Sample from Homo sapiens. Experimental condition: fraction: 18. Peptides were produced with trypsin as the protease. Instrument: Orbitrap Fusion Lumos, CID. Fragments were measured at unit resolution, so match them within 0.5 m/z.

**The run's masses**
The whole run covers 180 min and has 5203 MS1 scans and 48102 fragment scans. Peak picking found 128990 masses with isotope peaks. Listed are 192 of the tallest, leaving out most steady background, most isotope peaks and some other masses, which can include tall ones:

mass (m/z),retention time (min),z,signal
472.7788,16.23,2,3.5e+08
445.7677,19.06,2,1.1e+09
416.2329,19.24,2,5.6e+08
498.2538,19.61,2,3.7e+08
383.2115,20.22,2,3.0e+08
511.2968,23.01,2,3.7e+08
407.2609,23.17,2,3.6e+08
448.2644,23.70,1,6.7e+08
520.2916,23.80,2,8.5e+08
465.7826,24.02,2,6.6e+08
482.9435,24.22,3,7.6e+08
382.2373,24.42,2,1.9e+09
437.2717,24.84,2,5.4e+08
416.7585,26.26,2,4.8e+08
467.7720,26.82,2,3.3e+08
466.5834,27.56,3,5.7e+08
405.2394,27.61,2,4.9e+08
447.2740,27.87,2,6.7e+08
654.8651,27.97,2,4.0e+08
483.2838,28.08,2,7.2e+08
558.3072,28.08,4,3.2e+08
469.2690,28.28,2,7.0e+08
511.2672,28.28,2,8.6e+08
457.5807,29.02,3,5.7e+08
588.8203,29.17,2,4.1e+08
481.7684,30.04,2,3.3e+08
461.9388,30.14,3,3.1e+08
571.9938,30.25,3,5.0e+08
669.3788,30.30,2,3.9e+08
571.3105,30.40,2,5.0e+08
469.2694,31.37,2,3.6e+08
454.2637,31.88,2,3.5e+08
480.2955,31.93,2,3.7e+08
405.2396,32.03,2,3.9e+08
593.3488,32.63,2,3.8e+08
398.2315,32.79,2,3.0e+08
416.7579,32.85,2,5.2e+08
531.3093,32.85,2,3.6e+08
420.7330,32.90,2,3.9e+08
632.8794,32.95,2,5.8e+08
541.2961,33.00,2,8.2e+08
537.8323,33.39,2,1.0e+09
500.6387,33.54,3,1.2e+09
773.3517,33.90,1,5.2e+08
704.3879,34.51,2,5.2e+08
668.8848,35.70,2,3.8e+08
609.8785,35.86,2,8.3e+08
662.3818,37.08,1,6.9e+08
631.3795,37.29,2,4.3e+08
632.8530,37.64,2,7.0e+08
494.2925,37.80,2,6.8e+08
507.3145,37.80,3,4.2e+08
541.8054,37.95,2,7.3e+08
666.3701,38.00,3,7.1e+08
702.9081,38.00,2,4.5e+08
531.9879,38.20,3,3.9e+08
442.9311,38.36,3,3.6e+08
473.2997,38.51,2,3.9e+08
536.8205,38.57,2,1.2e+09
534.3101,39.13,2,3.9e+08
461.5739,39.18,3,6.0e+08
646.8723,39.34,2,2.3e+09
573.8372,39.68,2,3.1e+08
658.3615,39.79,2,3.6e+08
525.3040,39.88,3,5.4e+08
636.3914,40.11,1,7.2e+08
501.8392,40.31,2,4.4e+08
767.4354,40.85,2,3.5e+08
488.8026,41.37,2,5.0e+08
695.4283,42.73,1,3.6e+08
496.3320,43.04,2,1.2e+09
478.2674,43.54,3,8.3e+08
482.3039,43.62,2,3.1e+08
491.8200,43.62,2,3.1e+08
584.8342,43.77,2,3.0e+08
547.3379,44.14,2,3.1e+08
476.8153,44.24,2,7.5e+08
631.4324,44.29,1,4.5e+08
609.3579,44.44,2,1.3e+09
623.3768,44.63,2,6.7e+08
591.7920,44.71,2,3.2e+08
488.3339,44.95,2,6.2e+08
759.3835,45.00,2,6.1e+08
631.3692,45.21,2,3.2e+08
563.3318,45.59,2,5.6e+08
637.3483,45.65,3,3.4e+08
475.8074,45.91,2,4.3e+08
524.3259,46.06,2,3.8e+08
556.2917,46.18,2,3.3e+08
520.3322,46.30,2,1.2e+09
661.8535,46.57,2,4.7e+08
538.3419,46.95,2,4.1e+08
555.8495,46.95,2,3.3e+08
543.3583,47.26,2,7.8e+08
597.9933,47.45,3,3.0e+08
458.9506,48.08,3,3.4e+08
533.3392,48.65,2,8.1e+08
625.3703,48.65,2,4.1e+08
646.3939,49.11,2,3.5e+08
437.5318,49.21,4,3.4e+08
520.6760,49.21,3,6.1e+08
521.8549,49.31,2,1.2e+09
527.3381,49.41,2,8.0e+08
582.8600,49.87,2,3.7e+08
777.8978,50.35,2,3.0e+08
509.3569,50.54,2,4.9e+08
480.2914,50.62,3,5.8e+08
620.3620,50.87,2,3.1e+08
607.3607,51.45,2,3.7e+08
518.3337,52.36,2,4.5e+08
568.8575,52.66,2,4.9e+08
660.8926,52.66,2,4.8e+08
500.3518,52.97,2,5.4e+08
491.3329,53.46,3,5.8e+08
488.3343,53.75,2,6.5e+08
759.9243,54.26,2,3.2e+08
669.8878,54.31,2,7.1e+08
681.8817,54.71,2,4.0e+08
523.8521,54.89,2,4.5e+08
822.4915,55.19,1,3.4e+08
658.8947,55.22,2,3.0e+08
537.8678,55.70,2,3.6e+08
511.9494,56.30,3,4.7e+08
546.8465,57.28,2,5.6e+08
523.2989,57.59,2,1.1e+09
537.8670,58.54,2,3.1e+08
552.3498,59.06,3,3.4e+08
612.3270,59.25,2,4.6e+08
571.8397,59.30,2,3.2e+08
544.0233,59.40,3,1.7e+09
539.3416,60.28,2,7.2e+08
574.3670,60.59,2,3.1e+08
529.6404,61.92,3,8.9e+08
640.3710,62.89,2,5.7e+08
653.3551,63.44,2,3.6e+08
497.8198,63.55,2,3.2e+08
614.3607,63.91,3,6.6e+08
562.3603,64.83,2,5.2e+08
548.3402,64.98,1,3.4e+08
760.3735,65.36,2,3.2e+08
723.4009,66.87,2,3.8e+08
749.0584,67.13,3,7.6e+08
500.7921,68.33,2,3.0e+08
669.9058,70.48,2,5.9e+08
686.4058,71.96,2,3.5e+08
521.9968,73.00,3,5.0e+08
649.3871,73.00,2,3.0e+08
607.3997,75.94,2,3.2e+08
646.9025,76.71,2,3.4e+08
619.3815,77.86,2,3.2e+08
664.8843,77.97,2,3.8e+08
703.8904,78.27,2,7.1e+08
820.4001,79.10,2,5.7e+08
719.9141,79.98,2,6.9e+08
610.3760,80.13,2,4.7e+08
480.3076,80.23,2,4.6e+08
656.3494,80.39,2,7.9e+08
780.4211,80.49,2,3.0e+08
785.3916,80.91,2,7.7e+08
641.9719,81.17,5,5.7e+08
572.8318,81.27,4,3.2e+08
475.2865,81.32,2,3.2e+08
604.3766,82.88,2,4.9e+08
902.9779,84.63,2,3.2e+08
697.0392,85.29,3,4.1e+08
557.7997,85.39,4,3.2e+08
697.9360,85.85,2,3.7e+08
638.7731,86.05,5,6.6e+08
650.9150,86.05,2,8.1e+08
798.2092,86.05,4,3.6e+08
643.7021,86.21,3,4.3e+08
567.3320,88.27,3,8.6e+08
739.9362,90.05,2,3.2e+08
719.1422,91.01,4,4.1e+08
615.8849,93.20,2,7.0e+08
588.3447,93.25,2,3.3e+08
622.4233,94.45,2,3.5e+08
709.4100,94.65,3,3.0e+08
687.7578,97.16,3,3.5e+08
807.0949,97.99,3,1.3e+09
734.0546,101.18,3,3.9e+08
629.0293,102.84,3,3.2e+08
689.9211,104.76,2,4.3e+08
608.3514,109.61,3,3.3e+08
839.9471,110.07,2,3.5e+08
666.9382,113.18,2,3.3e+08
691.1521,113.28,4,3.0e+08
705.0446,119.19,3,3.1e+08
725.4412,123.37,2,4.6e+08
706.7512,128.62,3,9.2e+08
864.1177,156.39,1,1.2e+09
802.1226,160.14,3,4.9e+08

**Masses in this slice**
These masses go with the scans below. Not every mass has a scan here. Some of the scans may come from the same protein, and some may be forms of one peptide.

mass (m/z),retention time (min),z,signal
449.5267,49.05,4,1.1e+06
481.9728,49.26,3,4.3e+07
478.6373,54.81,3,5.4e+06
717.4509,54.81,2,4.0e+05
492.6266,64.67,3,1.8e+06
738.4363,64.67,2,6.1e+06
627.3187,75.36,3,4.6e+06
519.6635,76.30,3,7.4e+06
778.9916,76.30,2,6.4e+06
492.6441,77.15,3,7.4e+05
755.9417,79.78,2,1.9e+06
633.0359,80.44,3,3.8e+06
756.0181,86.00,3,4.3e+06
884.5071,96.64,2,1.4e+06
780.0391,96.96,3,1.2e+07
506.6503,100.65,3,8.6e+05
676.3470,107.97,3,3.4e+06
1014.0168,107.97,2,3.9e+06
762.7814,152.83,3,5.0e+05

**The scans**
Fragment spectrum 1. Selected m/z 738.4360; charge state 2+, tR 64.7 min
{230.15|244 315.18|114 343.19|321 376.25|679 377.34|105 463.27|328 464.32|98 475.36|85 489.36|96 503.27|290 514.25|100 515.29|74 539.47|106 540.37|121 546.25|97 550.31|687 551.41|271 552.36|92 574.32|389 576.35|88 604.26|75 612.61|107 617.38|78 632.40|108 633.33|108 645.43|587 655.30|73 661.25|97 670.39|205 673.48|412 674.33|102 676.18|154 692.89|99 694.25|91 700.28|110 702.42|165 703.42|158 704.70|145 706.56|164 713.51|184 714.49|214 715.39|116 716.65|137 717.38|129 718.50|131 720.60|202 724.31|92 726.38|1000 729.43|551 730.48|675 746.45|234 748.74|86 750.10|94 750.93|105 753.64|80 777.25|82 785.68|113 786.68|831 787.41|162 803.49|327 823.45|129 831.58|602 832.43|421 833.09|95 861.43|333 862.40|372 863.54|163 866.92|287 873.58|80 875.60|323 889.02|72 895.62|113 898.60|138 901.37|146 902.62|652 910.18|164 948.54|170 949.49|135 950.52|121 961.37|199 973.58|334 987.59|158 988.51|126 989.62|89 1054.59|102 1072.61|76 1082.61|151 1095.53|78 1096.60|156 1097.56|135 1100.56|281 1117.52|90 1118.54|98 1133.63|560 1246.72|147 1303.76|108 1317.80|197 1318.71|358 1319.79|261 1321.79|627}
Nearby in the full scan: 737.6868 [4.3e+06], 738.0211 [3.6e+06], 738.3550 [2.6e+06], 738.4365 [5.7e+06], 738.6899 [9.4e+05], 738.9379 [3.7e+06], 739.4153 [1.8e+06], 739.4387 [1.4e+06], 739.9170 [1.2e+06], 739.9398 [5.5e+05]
Assignments:
- 376.25: y1
- 730.48: y5
- 902.62: y7
- 831.58: y6
- 645.43: b4
- 1133.63: y9
- 729.43: parent-H2O++
- 574.32: b3
- 973.58: y8
- 343.19: b1
- 503.27: b2
- 1100.56: b9
- 746.45: b5
- 1082.61: b9-H2O
- 315.18: a1
- 377.34: y1 13C
- 546.25: a3 or y3
- 475.36: y2
- 617.38: a4
- 1072.61: a9
First choice: (tmt)-LC(cam)AATSPAVK(tmt)
P(correct): 98%

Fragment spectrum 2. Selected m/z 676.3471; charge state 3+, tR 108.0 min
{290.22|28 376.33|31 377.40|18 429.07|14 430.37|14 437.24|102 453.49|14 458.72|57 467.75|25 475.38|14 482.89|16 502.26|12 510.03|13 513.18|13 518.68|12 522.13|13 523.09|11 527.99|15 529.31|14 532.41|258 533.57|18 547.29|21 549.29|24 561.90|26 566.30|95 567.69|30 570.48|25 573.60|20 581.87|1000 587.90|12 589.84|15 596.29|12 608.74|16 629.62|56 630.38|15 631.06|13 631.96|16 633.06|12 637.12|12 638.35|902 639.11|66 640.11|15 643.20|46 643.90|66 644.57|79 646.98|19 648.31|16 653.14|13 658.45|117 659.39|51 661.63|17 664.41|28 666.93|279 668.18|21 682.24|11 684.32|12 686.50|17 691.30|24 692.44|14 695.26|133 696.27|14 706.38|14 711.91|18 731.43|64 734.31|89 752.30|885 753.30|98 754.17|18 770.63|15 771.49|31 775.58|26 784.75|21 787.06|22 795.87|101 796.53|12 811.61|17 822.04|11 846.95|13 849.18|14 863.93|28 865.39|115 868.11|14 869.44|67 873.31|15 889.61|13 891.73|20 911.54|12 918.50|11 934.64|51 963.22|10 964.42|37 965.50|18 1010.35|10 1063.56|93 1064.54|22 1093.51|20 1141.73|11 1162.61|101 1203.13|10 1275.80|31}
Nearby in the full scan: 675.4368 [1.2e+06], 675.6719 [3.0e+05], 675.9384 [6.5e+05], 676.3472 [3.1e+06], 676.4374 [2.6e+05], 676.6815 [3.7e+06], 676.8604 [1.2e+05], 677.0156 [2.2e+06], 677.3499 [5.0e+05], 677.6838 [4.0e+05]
Assignments:
- 581.87: b8++
- 638.35: b9++
- 752.30: y6
- 666.93: b10++
- 532.41: b7++
- 695.26: y5
- 865.39: y7
- 437.24: y3
- 1162.61: b8
- 795.87: b12++
- 753.30: y6 13C
- 566.30: y4
- 1063.56: b7
- 734.31: y6-H2O
- 869.44: b13++
- 731.43: b11++
- 934.64: b6
- 964.42: y8
- 1275.80: b9
- 771.49: b5
- 290.22: y2
- 570.48: b3
- 549.29: y4-NH3
- 787.06: b12-H2O++
- 1064.54: b7 13C
- 547.29: y9++
- 965.50: y8 13C
- 696.27: y5 13C
First choice: (tmt)-QVLNSYEVLGEEFDR
P(correct): 99%

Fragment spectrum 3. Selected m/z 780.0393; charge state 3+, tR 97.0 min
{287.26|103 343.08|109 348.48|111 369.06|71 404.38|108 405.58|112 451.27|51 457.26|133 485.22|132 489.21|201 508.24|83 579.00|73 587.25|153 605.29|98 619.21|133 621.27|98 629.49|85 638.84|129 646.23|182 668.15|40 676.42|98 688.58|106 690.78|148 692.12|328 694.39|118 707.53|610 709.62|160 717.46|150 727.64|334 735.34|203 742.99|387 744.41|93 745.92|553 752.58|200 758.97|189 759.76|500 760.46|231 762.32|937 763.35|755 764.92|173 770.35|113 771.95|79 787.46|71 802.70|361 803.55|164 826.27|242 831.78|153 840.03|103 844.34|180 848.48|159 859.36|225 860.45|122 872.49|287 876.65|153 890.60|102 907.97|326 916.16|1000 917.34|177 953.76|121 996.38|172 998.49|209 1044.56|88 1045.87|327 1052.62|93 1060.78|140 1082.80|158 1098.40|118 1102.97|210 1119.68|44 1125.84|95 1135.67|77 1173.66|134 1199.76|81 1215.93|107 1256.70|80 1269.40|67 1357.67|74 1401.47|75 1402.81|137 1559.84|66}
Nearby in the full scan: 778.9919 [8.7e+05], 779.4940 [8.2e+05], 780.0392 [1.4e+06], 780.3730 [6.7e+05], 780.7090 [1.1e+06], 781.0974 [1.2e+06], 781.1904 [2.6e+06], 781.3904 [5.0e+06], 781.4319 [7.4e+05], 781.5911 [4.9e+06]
Assignments: none made
First choice: no peptide assigned

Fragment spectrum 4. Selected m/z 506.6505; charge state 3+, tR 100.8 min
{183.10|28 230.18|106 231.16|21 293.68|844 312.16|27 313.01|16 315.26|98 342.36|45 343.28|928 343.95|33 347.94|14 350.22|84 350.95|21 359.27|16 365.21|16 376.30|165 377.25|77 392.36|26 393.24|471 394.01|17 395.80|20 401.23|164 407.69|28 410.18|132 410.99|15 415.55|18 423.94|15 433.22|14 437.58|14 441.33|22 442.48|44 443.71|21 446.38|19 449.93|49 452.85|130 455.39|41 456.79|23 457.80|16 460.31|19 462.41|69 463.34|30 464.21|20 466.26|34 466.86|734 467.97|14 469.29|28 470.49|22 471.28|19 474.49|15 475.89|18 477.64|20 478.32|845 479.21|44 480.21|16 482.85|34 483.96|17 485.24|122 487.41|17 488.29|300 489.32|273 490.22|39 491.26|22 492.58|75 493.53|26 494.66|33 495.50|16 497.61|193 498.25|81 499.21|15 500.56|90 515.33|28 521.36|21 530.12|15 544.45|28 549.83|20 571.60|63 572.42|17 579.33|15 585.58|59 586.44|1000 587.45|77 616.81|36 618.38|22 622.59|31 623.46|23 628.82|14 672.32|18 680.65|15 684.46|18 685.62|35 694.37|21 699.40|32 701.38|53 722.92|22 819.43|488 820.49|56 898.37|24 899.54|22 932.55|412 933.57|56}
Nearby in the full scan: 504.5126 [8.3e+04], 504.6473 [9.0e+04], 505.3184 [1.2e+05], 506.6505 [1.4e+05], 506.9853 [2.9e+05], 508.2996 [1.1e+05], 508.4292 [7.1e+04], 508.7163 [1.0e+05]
Assignments:
- 586.44: y3
- 343.28: b1
- 466.86: b6++
- 819.43: b5
- 932.55: b6
- 376.30: y1
- 401.23: b5-H2O++
- 410.18: b5++
- 315.26: a1
- 350.22: y4++
- 587.45: y3 13C
- 820.49: b5 13C
- 515.33: b7++
First choice: (tmt)-LLESM(ox)IPIK(tmt)
P(correct): 99%

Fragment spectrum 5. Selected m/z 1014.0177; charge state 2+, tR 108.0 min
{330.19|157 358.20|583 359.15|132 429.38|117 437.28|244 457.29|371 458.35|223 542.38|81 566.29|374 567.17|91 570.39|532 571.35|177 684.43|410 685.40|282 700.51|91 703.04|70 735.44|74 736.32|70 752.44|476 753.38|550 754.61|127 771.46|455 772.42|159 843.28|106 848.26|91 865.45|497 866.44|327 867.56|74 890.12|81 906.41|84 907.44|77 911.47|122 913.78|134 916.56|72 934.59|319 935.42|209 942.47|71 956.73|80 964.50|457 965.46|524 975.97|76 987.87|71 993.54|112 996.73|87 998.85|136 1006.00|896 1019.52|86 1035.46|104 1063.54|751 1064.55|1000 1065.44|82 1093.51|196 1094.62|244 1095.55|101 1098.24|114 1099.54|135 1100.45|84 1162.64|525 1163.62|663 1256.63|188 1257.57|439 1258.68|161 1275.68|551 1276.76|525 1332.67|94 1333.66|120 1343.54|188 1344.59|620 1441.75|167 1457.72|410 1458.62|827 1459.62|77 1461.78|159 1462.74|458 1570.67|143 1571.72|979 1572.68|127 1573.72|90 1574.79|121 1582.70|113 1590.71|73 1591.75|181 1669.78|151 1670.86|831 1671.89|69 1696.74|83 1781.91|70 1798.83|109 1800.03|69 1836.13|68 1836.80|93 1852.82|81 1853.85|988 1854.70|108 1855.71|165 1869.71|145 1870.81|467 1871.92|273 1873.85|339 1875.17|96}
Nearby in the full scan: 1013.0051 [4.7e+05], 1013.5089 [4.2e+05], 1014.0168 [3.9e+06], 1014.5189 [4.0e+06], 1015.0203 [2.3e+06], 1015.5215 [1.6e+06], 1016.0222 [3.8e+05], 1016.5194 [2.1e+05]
Same neutral mass as scan 2, in a different charge state and at about the same time. The peaks in common include that scan's b7, b8, b9, y3, y4, y6, y7 and y8.
Assignments:
- 1006.00: parent-NH3++
- 1063.54: b7
- 358.20: b1
- 1275.68: b9
- 753.38: b5-H2O
- 570.39: b3
- 1162.64: b8
- 1276.76: b9 13C
- 865.45: y7
- 752.44: y6
- 964.50: y8
- 771.46: b5
- 684.43: b4
- 1457.72: y12
- 566.29: y4
- 457.29: b2
- 866.44: y7 13C
- 934.59: b6
- 437.28: y3
- 935.42: b6 13C
- 1093.51: y9
- 1256.63: y10
- 1343.54: y11
- 571.35: b3 13C
- 1461.78: b11
- 772.42: b5 13C
- 330.19: a1
- 1669.78: y14
- 1570.67: y13
- 359.15: b1 13C
- 429.38: a2
- 1332.67: b10
- 567.17: y4 13C
- 542.38: a3
- 1852.82: b14
- 735.44: y6-NH3
- 1590.71: b12
- 916.56: b6-H2O
First choice: (tmt)-QVLNSYEVLGEEFDR
P(correct): 99%

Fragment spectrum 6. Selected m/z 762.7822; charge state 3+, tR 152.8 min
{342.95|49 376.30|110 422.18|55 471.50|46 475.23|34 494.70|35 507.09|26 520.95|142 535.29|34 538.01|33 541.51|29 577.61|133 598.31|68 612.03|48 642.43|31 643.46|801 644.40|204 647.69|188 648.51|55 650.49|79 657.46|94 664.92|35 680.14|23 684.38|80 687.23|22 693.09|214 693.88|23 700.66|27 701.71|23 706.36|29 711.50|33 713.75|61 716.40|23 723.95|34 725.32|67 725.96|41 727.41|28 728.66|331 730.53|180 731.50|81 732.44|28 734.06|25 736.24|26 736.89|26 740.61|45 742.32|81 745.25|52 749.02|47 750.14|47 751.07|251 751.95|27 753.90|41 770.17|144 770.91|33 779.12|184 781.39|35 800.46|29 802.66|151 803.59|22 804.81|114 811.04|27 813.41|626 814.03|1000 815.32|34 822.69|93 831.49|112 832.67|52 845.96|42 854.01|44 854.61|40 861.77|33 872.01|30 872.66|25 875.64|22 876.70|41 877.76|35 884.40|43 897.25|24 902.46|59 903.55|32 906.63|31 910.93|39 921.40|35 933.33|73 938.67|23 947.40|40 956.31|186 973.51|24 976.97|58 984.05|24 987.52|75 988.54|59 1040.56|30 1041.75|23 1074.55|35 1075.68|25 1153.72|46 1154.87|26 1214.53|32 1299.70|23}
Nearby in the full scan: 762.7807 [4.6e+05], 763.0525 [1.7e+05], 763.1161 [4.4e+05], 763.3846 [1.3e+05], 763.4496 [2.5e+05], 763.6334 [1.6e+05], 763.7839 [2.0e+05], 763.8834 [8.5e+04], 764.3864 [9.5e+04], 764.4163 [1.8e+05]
Compared with scan 1, this peptide measures about 810.47 Da heavier. The peaks in common include that scan's y1, y5, y6 and y8. Moved by the same mass: that scan's b1 to 1153.72 (b8 here).
Assignments:
- 643.46: y4
- 813.41: b13-H2O++
- 728.66: b11++
- 693.09: b10++
- 644.40: y4 13C
- 956.31: b16++
- 779.12: b12++
- 730.53: y5
- 770.17: b12-H2O++
- 520.95: b7++
- 577.61: b8++
- 831.49: y6
- 376.30: y1
- 657.46: b9++
- 822.69: b13++
- 731.50: y5 13C
- 684.38: b10-H2O++ or b10-NH3++
- 650.49: b4
- 832.67: y6 13C
- 1153.72: b8
- 1040.56: b7
- 1154.87: b8 13C
- 973.51: y8
- 1041.75: b7 13C
First choice: (tmt)-LPPLQYVLC(cam)AATSPAVK(tmt)
P(correct): 99%

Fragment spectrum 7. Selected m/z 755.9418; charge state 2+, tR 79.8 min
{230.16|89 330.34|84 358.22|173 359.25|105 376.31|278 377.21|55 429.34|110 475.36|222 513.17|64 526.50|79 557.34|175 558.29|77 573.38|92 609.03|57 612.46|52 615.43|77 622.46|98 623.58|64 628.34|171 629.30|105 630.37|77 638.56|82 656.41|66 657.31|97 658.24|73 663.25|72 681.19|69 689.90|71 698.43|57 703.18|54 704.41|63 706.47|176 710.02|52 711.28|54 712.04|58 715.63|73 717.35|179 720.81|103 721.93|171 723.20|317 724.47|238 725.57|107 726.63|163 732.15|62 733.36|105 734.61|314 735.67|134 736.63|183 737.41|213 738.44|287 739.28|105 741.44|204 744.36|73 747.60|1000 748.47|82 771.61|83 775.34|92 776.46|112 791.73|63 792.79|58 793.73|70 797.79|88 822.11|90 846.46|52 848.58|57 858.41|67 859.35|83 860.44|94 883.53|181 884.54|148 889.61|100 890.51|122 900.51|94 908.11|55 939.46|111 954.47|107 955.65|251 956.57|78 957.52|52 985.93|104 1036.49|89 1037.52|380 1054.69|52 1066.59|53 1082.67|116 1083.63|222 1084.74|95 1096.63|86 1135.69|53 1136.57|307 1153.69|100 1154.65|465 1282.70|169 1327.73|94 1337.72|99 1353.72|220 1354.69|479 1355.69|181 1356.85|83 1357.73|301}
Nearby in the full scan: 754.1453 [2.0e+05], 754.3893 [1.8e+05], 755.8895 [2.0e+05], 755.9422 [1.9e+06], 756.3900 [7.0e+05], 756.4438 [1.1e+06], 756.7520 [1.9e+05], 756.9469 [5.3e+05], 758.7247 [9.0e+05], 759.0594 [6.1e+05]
Assignments:
- 376.31: y1
- 475.36: y2
- 883.53: y5
- 557.34: b3
- 358.22: b1
- 628.34: b4
- 1082.67: y7
- 429.34: b2
- 954.47: y6
- 889.61: b6
- 1153.69: y8
- 622.46: y3
- 775.34: b5
- 1036.49: b7
- 330.34: a1
- 558.29: b3 13C
- 377.21: y1 13C
First choice: (tmt)-QAQAFNFVK(tmt)
P(correct): 99%

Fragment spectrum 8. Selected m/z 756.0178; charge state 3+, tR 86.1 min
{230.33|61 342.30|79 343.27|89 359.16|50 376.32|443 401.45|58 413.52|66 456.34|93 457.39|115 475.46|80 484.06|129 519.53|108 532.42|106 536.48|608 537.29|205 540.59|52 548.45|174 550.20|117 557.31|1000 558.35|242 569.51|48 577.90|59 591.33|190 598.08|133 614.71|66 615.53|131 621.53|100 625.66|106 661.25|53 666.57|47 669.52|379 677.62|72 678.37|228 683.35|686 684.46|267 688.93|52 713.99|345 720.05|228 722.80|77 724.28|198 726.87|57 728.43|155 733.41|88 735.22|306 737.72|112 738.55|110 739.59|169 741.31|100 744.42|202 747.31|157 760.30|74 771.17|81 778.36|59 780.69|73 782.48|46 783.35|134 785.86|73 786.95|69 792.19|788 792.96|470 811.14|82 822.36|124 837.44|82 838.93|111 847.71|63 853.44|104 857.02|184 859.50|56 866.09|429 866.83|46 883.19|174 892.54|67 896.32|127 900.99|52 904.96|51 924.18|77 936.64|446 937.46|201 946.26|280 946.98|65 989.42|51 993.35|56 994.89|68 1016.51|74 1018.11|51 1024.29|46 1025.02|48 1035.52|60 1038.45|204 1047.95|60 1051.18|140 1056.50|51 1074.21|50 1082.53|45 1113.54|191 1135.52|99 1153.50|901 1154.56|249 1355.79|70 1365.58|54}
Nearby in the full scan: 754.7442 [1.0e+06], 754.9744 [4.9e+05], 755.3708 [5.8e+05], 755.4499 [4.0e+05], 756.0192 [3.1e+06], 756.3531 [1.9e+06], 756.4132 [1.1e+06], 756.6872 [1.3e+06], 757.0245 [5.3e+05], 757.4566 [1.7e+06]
Assignments:
- 557.31: y7++
- 1153.50: b9
- 792.19: b13++
- 683.35: y3
- 536.48: y2
- 376.32: y1
- 866.09: b14++
- 713.99: y10-H2O++
- 684.46: y3 13C
- 1154.56: b9 13C
- 678.37: b4
- 537.29: y2 13C
- 1038.45: b8
- 1113.54: y7
- 591.33: b3
- 857.02: b14-H2O++
- 783.35: b13-H2O++
- 822.36: b6
- 625.66: b10++
- 1135.52: b9-H2O
- 342.30: y3++
- 722.80: y10++
- 1016.51: y6
- 785.86: y12-H2O++
- 614.71: y8++
- 1365.58: b11
First choice: (tmt)-DVFSGSDTDPDM(ox)AFC(cam)K(tmt)
P(correct): 99%

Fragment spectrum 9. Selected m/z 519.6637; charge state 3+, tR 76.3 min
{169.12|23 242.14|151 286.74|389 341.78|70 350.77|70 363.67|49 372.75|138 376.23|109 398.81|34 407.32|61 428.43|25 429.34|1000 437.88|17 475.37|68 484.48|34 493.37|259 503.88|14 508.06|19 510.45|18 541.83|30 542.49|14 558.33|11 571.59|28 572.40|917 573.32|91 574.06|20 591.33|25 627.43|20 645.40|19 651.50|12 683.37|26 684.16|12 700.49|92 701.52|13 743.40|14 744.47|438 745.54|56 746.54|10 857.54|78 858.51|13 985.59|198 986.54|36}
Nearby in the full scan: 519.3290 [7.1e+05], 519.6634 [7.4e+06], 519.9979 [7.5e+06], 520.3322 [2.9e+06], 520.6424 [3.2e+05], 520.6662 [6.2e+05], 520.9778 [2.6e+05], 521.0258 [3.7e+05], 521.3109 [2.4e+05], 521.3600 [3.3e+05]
Assignments:
- 429.34: b7++
- 572.40: y3
- 744.47: b6
- 286.74: y3++
- 493.37: b8++
- 985.59: b8
- 372.75: b6++
- 376.23: y1
- 700.49: y4
- 573.32: y3 13C
- 857.54: b7
- 350.77: y4++
- 475.37: y2
- 407.32: y5++
- 745.54: b6 13C
- 363.67: b6-H2O++
- 986.54: b8 13C
- 484.48: b8-H2O++
- 541.83: b9++
- 683.37: y4-NH3
- 591.33: b10++
- 645.40: b5
- 701.52: y4 13C
- 858.51: b7 13C
- 558.33: b4
First choice: (tmt)-VGTASVLQPVK(tmt)
P(correct): 99%

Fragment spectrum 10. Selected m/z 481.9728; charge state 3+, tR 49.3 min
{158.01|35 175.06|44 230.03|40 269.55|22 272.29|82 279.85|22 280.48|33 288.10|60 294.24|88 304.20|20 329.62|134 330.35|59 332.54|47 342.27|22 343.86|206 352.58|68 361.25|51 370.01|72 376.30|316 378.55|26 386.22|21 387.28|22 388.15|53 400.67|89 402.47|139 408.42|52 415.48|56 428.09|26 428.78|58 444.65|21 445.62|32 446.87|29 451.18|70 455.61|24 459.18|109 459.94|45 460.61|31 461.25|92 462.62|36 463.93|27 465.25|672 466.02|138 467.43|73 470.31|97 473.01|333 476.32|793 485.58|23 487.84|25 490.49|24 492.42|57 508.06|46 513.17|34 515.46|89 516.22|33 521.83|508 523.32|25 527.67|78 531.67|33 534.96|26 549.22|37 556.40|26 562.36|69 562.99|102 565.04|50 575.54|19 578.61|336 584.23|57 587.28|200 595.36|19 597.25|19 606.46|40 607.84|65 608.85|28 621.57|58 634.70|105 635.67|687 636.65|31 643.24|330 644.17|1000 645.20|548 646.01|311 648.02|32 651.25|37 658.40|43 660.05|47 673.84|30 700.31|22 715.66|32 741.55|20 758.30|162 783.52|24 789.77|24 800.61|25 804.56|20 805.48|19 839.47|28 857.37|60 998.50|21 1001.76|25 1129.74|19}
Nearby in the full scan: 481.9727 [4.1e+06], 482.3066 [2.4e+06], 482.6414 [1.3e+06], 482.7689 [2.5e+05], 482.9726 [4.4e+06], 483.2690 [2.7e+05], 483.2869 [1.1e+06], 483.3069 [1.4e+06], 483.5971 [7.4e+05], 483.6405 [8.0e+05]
Assignments:
- 644.17: y5
- 476.32: parent-H2O+++
- 635.67: b7++
- 465.25: b4++
- 645.20: y5 13C
- 521.83: b5++
- 578.61: b6++
- 343.86: b2++
- 587.28: b1
- 758.30: y6
- 400.67: b3++
- 515.46: y4
- 294.24: b1++
- 857.37: y7
- 175.06: y1
- 658.40: a2
First choice: (tmt)-K(tmt)VNEILNR
P(correct): 99%

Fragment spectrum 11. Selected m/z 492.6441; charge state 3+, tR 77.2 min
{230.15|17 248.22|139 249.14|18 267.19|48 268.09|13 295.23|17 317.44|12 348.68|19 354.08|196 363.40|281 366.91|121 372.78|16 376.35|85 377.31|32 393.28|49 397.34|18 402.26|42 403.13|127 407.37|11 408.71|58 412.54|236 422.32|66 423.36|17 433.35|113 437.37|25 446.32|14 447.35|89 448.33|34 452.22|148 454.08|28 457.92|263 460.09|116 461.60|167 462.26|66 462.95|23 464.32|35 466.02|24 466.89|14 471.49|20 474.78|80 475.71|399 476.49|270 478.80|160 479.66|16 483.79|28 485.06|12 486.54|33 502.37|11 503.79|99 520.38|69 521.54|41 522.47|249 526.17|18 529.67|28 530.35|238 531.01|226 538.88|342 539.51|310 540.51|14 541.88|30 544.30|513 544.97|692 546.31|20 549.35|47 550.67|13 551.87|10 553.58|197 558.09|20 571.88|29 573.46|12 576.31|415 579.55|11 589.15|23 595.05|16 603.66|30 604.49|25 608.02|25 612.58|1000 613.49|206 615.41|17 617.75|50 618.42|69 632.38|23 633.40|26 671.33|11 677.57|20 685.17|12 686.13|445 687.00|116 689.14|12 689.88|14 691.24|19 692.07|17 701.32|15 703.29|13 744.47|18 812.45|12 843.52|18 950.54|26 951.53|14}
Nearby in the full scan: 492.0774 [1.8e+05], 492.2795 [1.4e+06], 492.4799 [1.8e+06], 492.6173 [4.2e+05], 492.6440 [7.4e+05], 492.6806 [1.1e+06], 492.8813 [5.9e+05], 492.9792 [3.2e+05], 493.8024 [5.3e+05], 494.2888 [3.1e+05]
Assignments:
- 522.47: b9++
- 478.80: b8++
- 452.22: y7++
- 366.91: y5++
- 433.35: y2
- 376.35: y1
- 520.38: y3
- 422.32: b7++
- 402.26: y6++
- 633.40: y4
First choice: (tmt)-STVGVAVLSGK(tmt)
P(correct): 90%

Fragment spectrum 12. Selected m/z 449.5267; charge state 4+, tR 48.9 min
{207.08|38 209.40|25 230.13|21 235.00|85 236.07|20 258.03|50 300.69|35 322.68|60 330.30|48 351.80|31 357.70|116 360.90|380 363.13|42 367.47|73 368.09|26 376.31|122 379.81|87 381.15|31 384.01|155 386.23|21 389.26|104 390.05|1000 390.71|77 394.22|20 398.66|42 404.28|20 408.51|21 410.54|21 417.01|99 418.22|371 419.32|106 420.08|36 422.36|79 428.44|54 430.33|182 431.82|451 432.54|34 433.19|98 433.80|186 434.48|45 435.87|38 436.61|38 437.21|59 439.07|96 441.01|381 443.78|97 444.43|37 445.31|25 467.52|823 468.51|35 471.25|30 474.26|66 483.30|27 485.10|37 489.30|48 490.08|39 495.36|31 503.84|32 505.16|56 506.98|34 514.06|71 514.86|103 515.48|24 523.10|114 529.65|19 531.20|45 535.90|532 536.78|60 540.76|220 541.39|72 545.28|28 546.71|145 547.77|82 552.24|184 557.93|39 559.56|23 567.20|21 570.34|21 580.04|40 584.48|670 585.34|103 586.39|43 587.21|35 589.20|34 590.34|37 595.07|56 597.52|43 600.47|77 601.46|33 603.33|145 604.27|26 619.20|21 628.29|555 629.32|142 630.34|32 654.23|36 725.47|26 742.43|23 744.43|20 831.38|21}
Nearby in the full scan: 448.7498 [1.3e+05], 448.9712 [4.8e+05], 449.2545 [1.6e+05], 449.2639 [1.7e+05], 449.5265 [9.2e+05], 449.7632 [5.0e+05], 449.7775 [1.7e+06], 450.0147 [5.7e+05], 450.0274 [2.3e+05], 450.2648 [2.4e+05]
Assignments:
- 390.05: y6+++ or a2
- 467.52: b7++ or y4++
- 584.48: y6++
- 628.29: b4
- 535.90: y5++
- 431.82: b6++
- 418.22: b2
- 629.32: b4 13C
- 376.31: y1
- 357.70: y5+++
- 419.32: b2 13C
- 725.47: b5
First choice: (tmt)-GMPLPHAEK(tmt)K(tmt)
P(correct): 99%

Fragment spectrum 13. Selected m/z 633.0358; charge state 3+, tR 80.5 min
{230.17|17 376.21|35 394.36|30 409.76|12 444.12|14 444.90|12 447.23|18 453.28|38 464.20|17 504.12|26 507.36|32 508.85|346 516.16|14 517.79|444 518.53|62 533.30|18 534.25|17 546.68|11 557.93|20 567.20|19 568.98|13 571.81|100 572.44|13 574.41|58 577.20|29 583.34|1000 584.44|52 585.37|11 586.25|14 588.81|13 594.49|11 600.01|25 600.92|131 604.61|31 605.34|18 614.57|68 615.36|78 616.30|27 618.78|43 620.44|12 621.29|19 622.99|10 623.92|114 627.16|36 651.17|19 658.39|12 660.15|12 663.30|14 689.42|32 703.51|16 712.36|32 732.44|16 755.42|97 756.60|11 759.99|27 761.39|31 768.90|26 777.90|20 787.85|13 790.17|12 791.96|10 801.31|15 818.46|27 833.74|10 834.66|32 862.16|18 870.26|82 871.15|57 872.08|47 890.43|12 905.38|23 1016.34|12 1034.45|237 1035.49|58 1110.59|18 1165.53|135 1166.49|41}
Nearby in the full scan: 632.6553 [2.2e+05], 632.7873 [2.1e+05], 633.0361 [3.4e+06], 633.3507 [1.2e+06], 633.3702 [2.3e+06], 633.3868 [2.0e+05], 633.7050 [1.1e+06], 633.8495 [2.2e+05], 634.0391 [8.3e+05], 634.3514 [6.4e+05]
Assignments:
- 571.81: b6++
- 755.42: y6
- 627.16: parent-H2O+++
- 712.36: b9++
- 394.36: b3++
- 759.99: b10-H2O++
- 777.90: y11++
- 756.60: y6 13C
First choice: (tmt)-LSK(tmt)PEEPPSIWR
P(correct): 90%

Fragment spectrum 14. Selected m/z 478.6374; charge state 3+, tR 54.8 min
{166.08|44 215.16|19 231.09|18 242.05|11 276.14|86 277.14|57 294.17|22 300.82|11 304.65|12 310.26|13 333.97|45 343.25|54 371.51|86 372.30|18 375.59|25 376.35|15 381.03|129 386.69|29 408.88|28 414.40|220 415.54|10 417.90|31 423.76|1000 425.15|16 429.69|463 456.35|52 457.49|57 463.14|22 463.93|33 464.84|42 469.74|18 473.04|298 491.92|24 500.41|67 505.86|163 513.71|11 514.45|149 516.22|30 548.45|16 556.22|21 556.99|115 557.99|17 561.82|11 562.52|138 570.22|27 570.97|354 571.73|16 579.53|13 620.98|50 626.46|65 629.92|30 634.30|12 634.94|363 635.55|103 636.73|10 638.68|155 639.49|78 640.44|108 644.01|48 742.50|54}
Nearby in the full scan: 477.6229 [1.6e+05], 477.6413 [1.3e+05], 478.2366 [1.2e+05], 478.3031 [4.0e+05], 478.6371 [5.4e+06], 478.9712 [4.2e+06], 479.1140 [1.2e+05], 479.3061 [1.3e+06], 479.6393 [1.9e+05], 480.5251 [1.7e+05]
Assignments:
- 423.76: b7+++
- 634.94: b7++
- 570.97: b6++
- 473.04: parent-H2O+++
- 514.45: b5++
- 381.03: b6+++
- 276.14: y2-H2O
- 166.08: y1
- 464.84: b4++
- 294.17: y2
First choice: (tmt)-RK(tmt)GQVIQF
P(correct): 99%

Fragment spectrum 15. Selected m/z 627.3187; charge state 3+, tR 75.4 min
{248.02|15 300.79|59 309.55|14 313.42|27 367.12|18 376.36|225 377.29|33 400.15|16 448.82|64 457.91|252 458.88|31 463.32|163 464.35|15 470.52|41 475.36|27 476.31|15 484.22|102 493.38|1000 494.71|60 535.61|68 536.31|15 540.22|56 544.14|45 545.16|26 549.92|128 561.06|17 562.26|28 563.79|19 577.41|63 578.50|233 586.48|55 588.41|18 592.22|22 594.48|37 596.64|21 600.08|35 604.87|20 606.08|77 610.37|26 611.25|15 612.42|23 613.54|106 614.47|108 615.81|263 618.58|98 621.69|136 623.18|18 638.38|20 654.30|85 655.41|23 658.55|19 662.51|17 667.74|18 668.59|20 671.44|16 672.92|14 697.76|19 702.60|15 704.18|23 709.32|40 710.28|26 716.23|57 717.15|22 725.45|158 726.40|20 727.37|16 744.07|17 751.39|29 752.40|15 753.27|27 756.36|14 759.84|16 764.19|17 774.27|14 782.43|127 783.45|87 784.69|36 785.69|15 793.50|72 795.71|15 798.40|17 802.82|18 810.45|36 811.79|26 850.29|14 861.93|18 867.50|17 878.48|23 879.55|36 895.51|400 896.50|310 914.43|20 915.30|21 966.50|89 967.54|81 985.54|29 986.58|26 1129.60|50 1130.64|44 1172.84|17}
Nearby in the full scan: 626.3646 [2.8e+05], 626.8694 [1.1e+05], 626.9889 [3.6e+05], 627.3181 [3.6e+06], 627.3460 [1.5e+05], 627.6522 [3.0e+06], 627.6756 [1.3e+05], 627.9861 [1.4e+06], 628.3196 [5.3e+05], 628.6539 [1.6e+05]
Assignments:
- 493.38: y6++
- 895.51: b6
- 457.91: y5++
- 578.50: y8++
- 376.36: y1 or y4++
- 463.32: y2
- 725.45: b4
- 621.69: parent-H2O+++
- 549.92: y7++
- 782.43: b5
- 484.22: y6-H2O++ or b7++
- 966.50: b7
- 654.30: b3
- 1129.60: b8
- 1130.64: b8 13C
- 709.32: b10++
- 985.54: y6
- 751.39: y4
- 655.41: b3 13C
- 878.48: b6-NH3
- 914.43: y5
- 726.40: b4 13C
- 464.35: y2 13C
- 752.40: y4 13C
First choice: (tmt)-FYNAGLAYC(triox)HSK(tmt)
P(correct): 90%

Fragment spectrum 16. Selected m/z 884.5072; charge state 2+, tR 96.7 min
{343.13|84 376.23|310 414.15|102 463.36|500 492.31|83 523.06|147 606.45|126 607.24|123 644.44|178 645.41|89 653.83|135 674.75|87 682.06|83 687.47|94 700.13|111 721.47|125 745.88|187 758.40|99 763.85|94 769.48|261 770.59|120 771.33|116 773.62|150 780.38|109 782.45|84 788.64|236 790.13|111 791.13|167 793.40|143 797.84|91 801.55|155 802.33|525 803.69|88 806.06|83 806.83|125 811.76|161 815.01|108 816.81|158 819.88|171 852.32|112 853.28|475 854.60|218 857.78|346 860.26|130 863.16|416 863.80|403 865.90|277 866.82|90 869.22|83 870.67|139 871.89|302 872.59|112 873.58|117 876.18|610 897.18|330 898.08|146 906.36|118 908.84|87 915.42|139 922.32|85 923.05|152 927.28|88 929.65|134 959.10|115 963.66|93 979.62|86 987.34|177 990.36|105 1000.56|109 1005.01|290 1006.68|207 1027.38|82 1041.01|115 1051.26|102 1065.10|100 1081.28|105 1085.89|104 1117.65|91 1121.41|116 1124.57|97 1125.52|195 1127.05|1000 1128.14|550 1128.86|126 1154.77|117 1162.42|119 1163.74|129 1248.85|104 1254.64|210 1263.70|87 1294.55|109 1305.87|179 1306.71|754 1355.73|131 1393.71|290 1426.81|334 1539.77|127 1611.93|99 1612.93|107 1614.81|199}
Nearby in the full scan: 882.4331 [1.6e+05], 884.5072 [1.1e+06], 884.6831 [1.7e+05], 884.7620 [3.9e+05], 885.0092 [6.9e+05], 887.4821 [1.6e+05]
Assignments:
- 897.18: y5
- 376.23: y1
- 769.48: y4
- 644.44: b4
- 898.08: y5 13C
- 606.45: y3
- 770.59: y4 13C
- 414.15: b2
- 758.40: b5
- 1124.57: y7
- 645.41: b4 13C
- 343.13: b1
First choice: (tmt)-LATENLQYMVK(tmt)
P(correct): 90%

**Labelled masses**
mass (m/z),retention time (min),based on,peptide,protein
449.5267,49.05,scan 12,(tmt)-GMPLPHAEK(tmt)K(tmt),SPTY2D1
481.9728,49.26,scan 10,(tmt)-K(tmt)VNEILNR,CCDC25
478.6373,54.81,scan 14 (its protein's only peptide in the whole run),(tmt)-RK(tmt)GQVIQF,RPL36A (or a close relative) (rests on one peptide)
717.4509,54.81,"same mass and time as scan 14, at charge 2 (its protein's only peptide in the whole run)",(tmt)-RK(tmt)GQVIQF,RPL36A (or a close relative) (rests on one peptide)
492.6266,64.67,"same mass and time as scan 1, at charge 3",(tmt)-LC(cam)AATSPAVK(tmt),TFCP2L1 (or a close relative)
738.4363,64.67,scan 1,(tmt)-LC(cam)AATSPAVK(tmt),TFCP2L1 (or a close relative)
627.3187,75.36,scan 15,(tmt)-FYNAGLAYC(triox)HSK(tmt),RDH11
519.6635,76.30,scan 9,(tmt)-VGTASVLQPVK(tmt),QRICH1
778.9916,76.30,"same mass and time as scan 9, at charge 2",(tmt)-VGTASVLQPVK(tmt),QRICH1
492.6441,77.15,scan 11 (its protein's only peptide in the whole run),(tmt)-STVGVAVLSGK(tmt),KLHL5 (rests on one peptide)
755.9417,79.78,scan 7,(tmt)-QAQAFNFVK(tmt),PRIMPOL
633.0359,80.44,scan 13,(tmt)-LSK(tmt)PEEPPSIWR,PRIMPOL
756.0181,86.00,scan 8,(tmt)-DVFSGSDTDPDM(ox)AFC(cam)K(tmt),PLOD3
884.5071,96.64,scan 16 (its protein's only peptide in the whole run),(tmt)-LATENLQYMVK(tmt),MMS22L (rests on one peptide)
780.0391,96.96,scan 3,unlabelled,-
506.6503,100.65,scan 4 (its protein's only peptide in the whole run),(tmt)-LLESM(ox)IPIK(tmt),YIPF3 (rests on one peptide)
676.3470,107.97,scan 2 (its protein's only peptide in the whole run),(tmt)-QVLNSYEVLGEEFDR,HAUS4 (rests on one peptide)
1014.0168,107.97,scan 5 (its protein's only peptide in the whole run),(tmt)-QVLNSYEVLGEEFDR,HAUS4 (rests on one peptide)
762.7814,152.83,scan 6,(tmt)-LPPLQYVLC(cam)AATSPAVK(tmt),TFCP2L1

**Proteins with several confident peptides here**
- Scans 1 and 6: 2 peptides of Transcription factor CP2-like protein 1 (TFCP2L1, Q9NZI6). These scans cover residues 44-60 of its 479 residues. 1 of the peptides could also come from a close relative.
- Scans 7 and 13: 2 peptides of DNA-directed primase/polymerase protein (PRIMPOL, Q96LW4). These scans cover residues 32-43 and 48-56 of its 560 residues.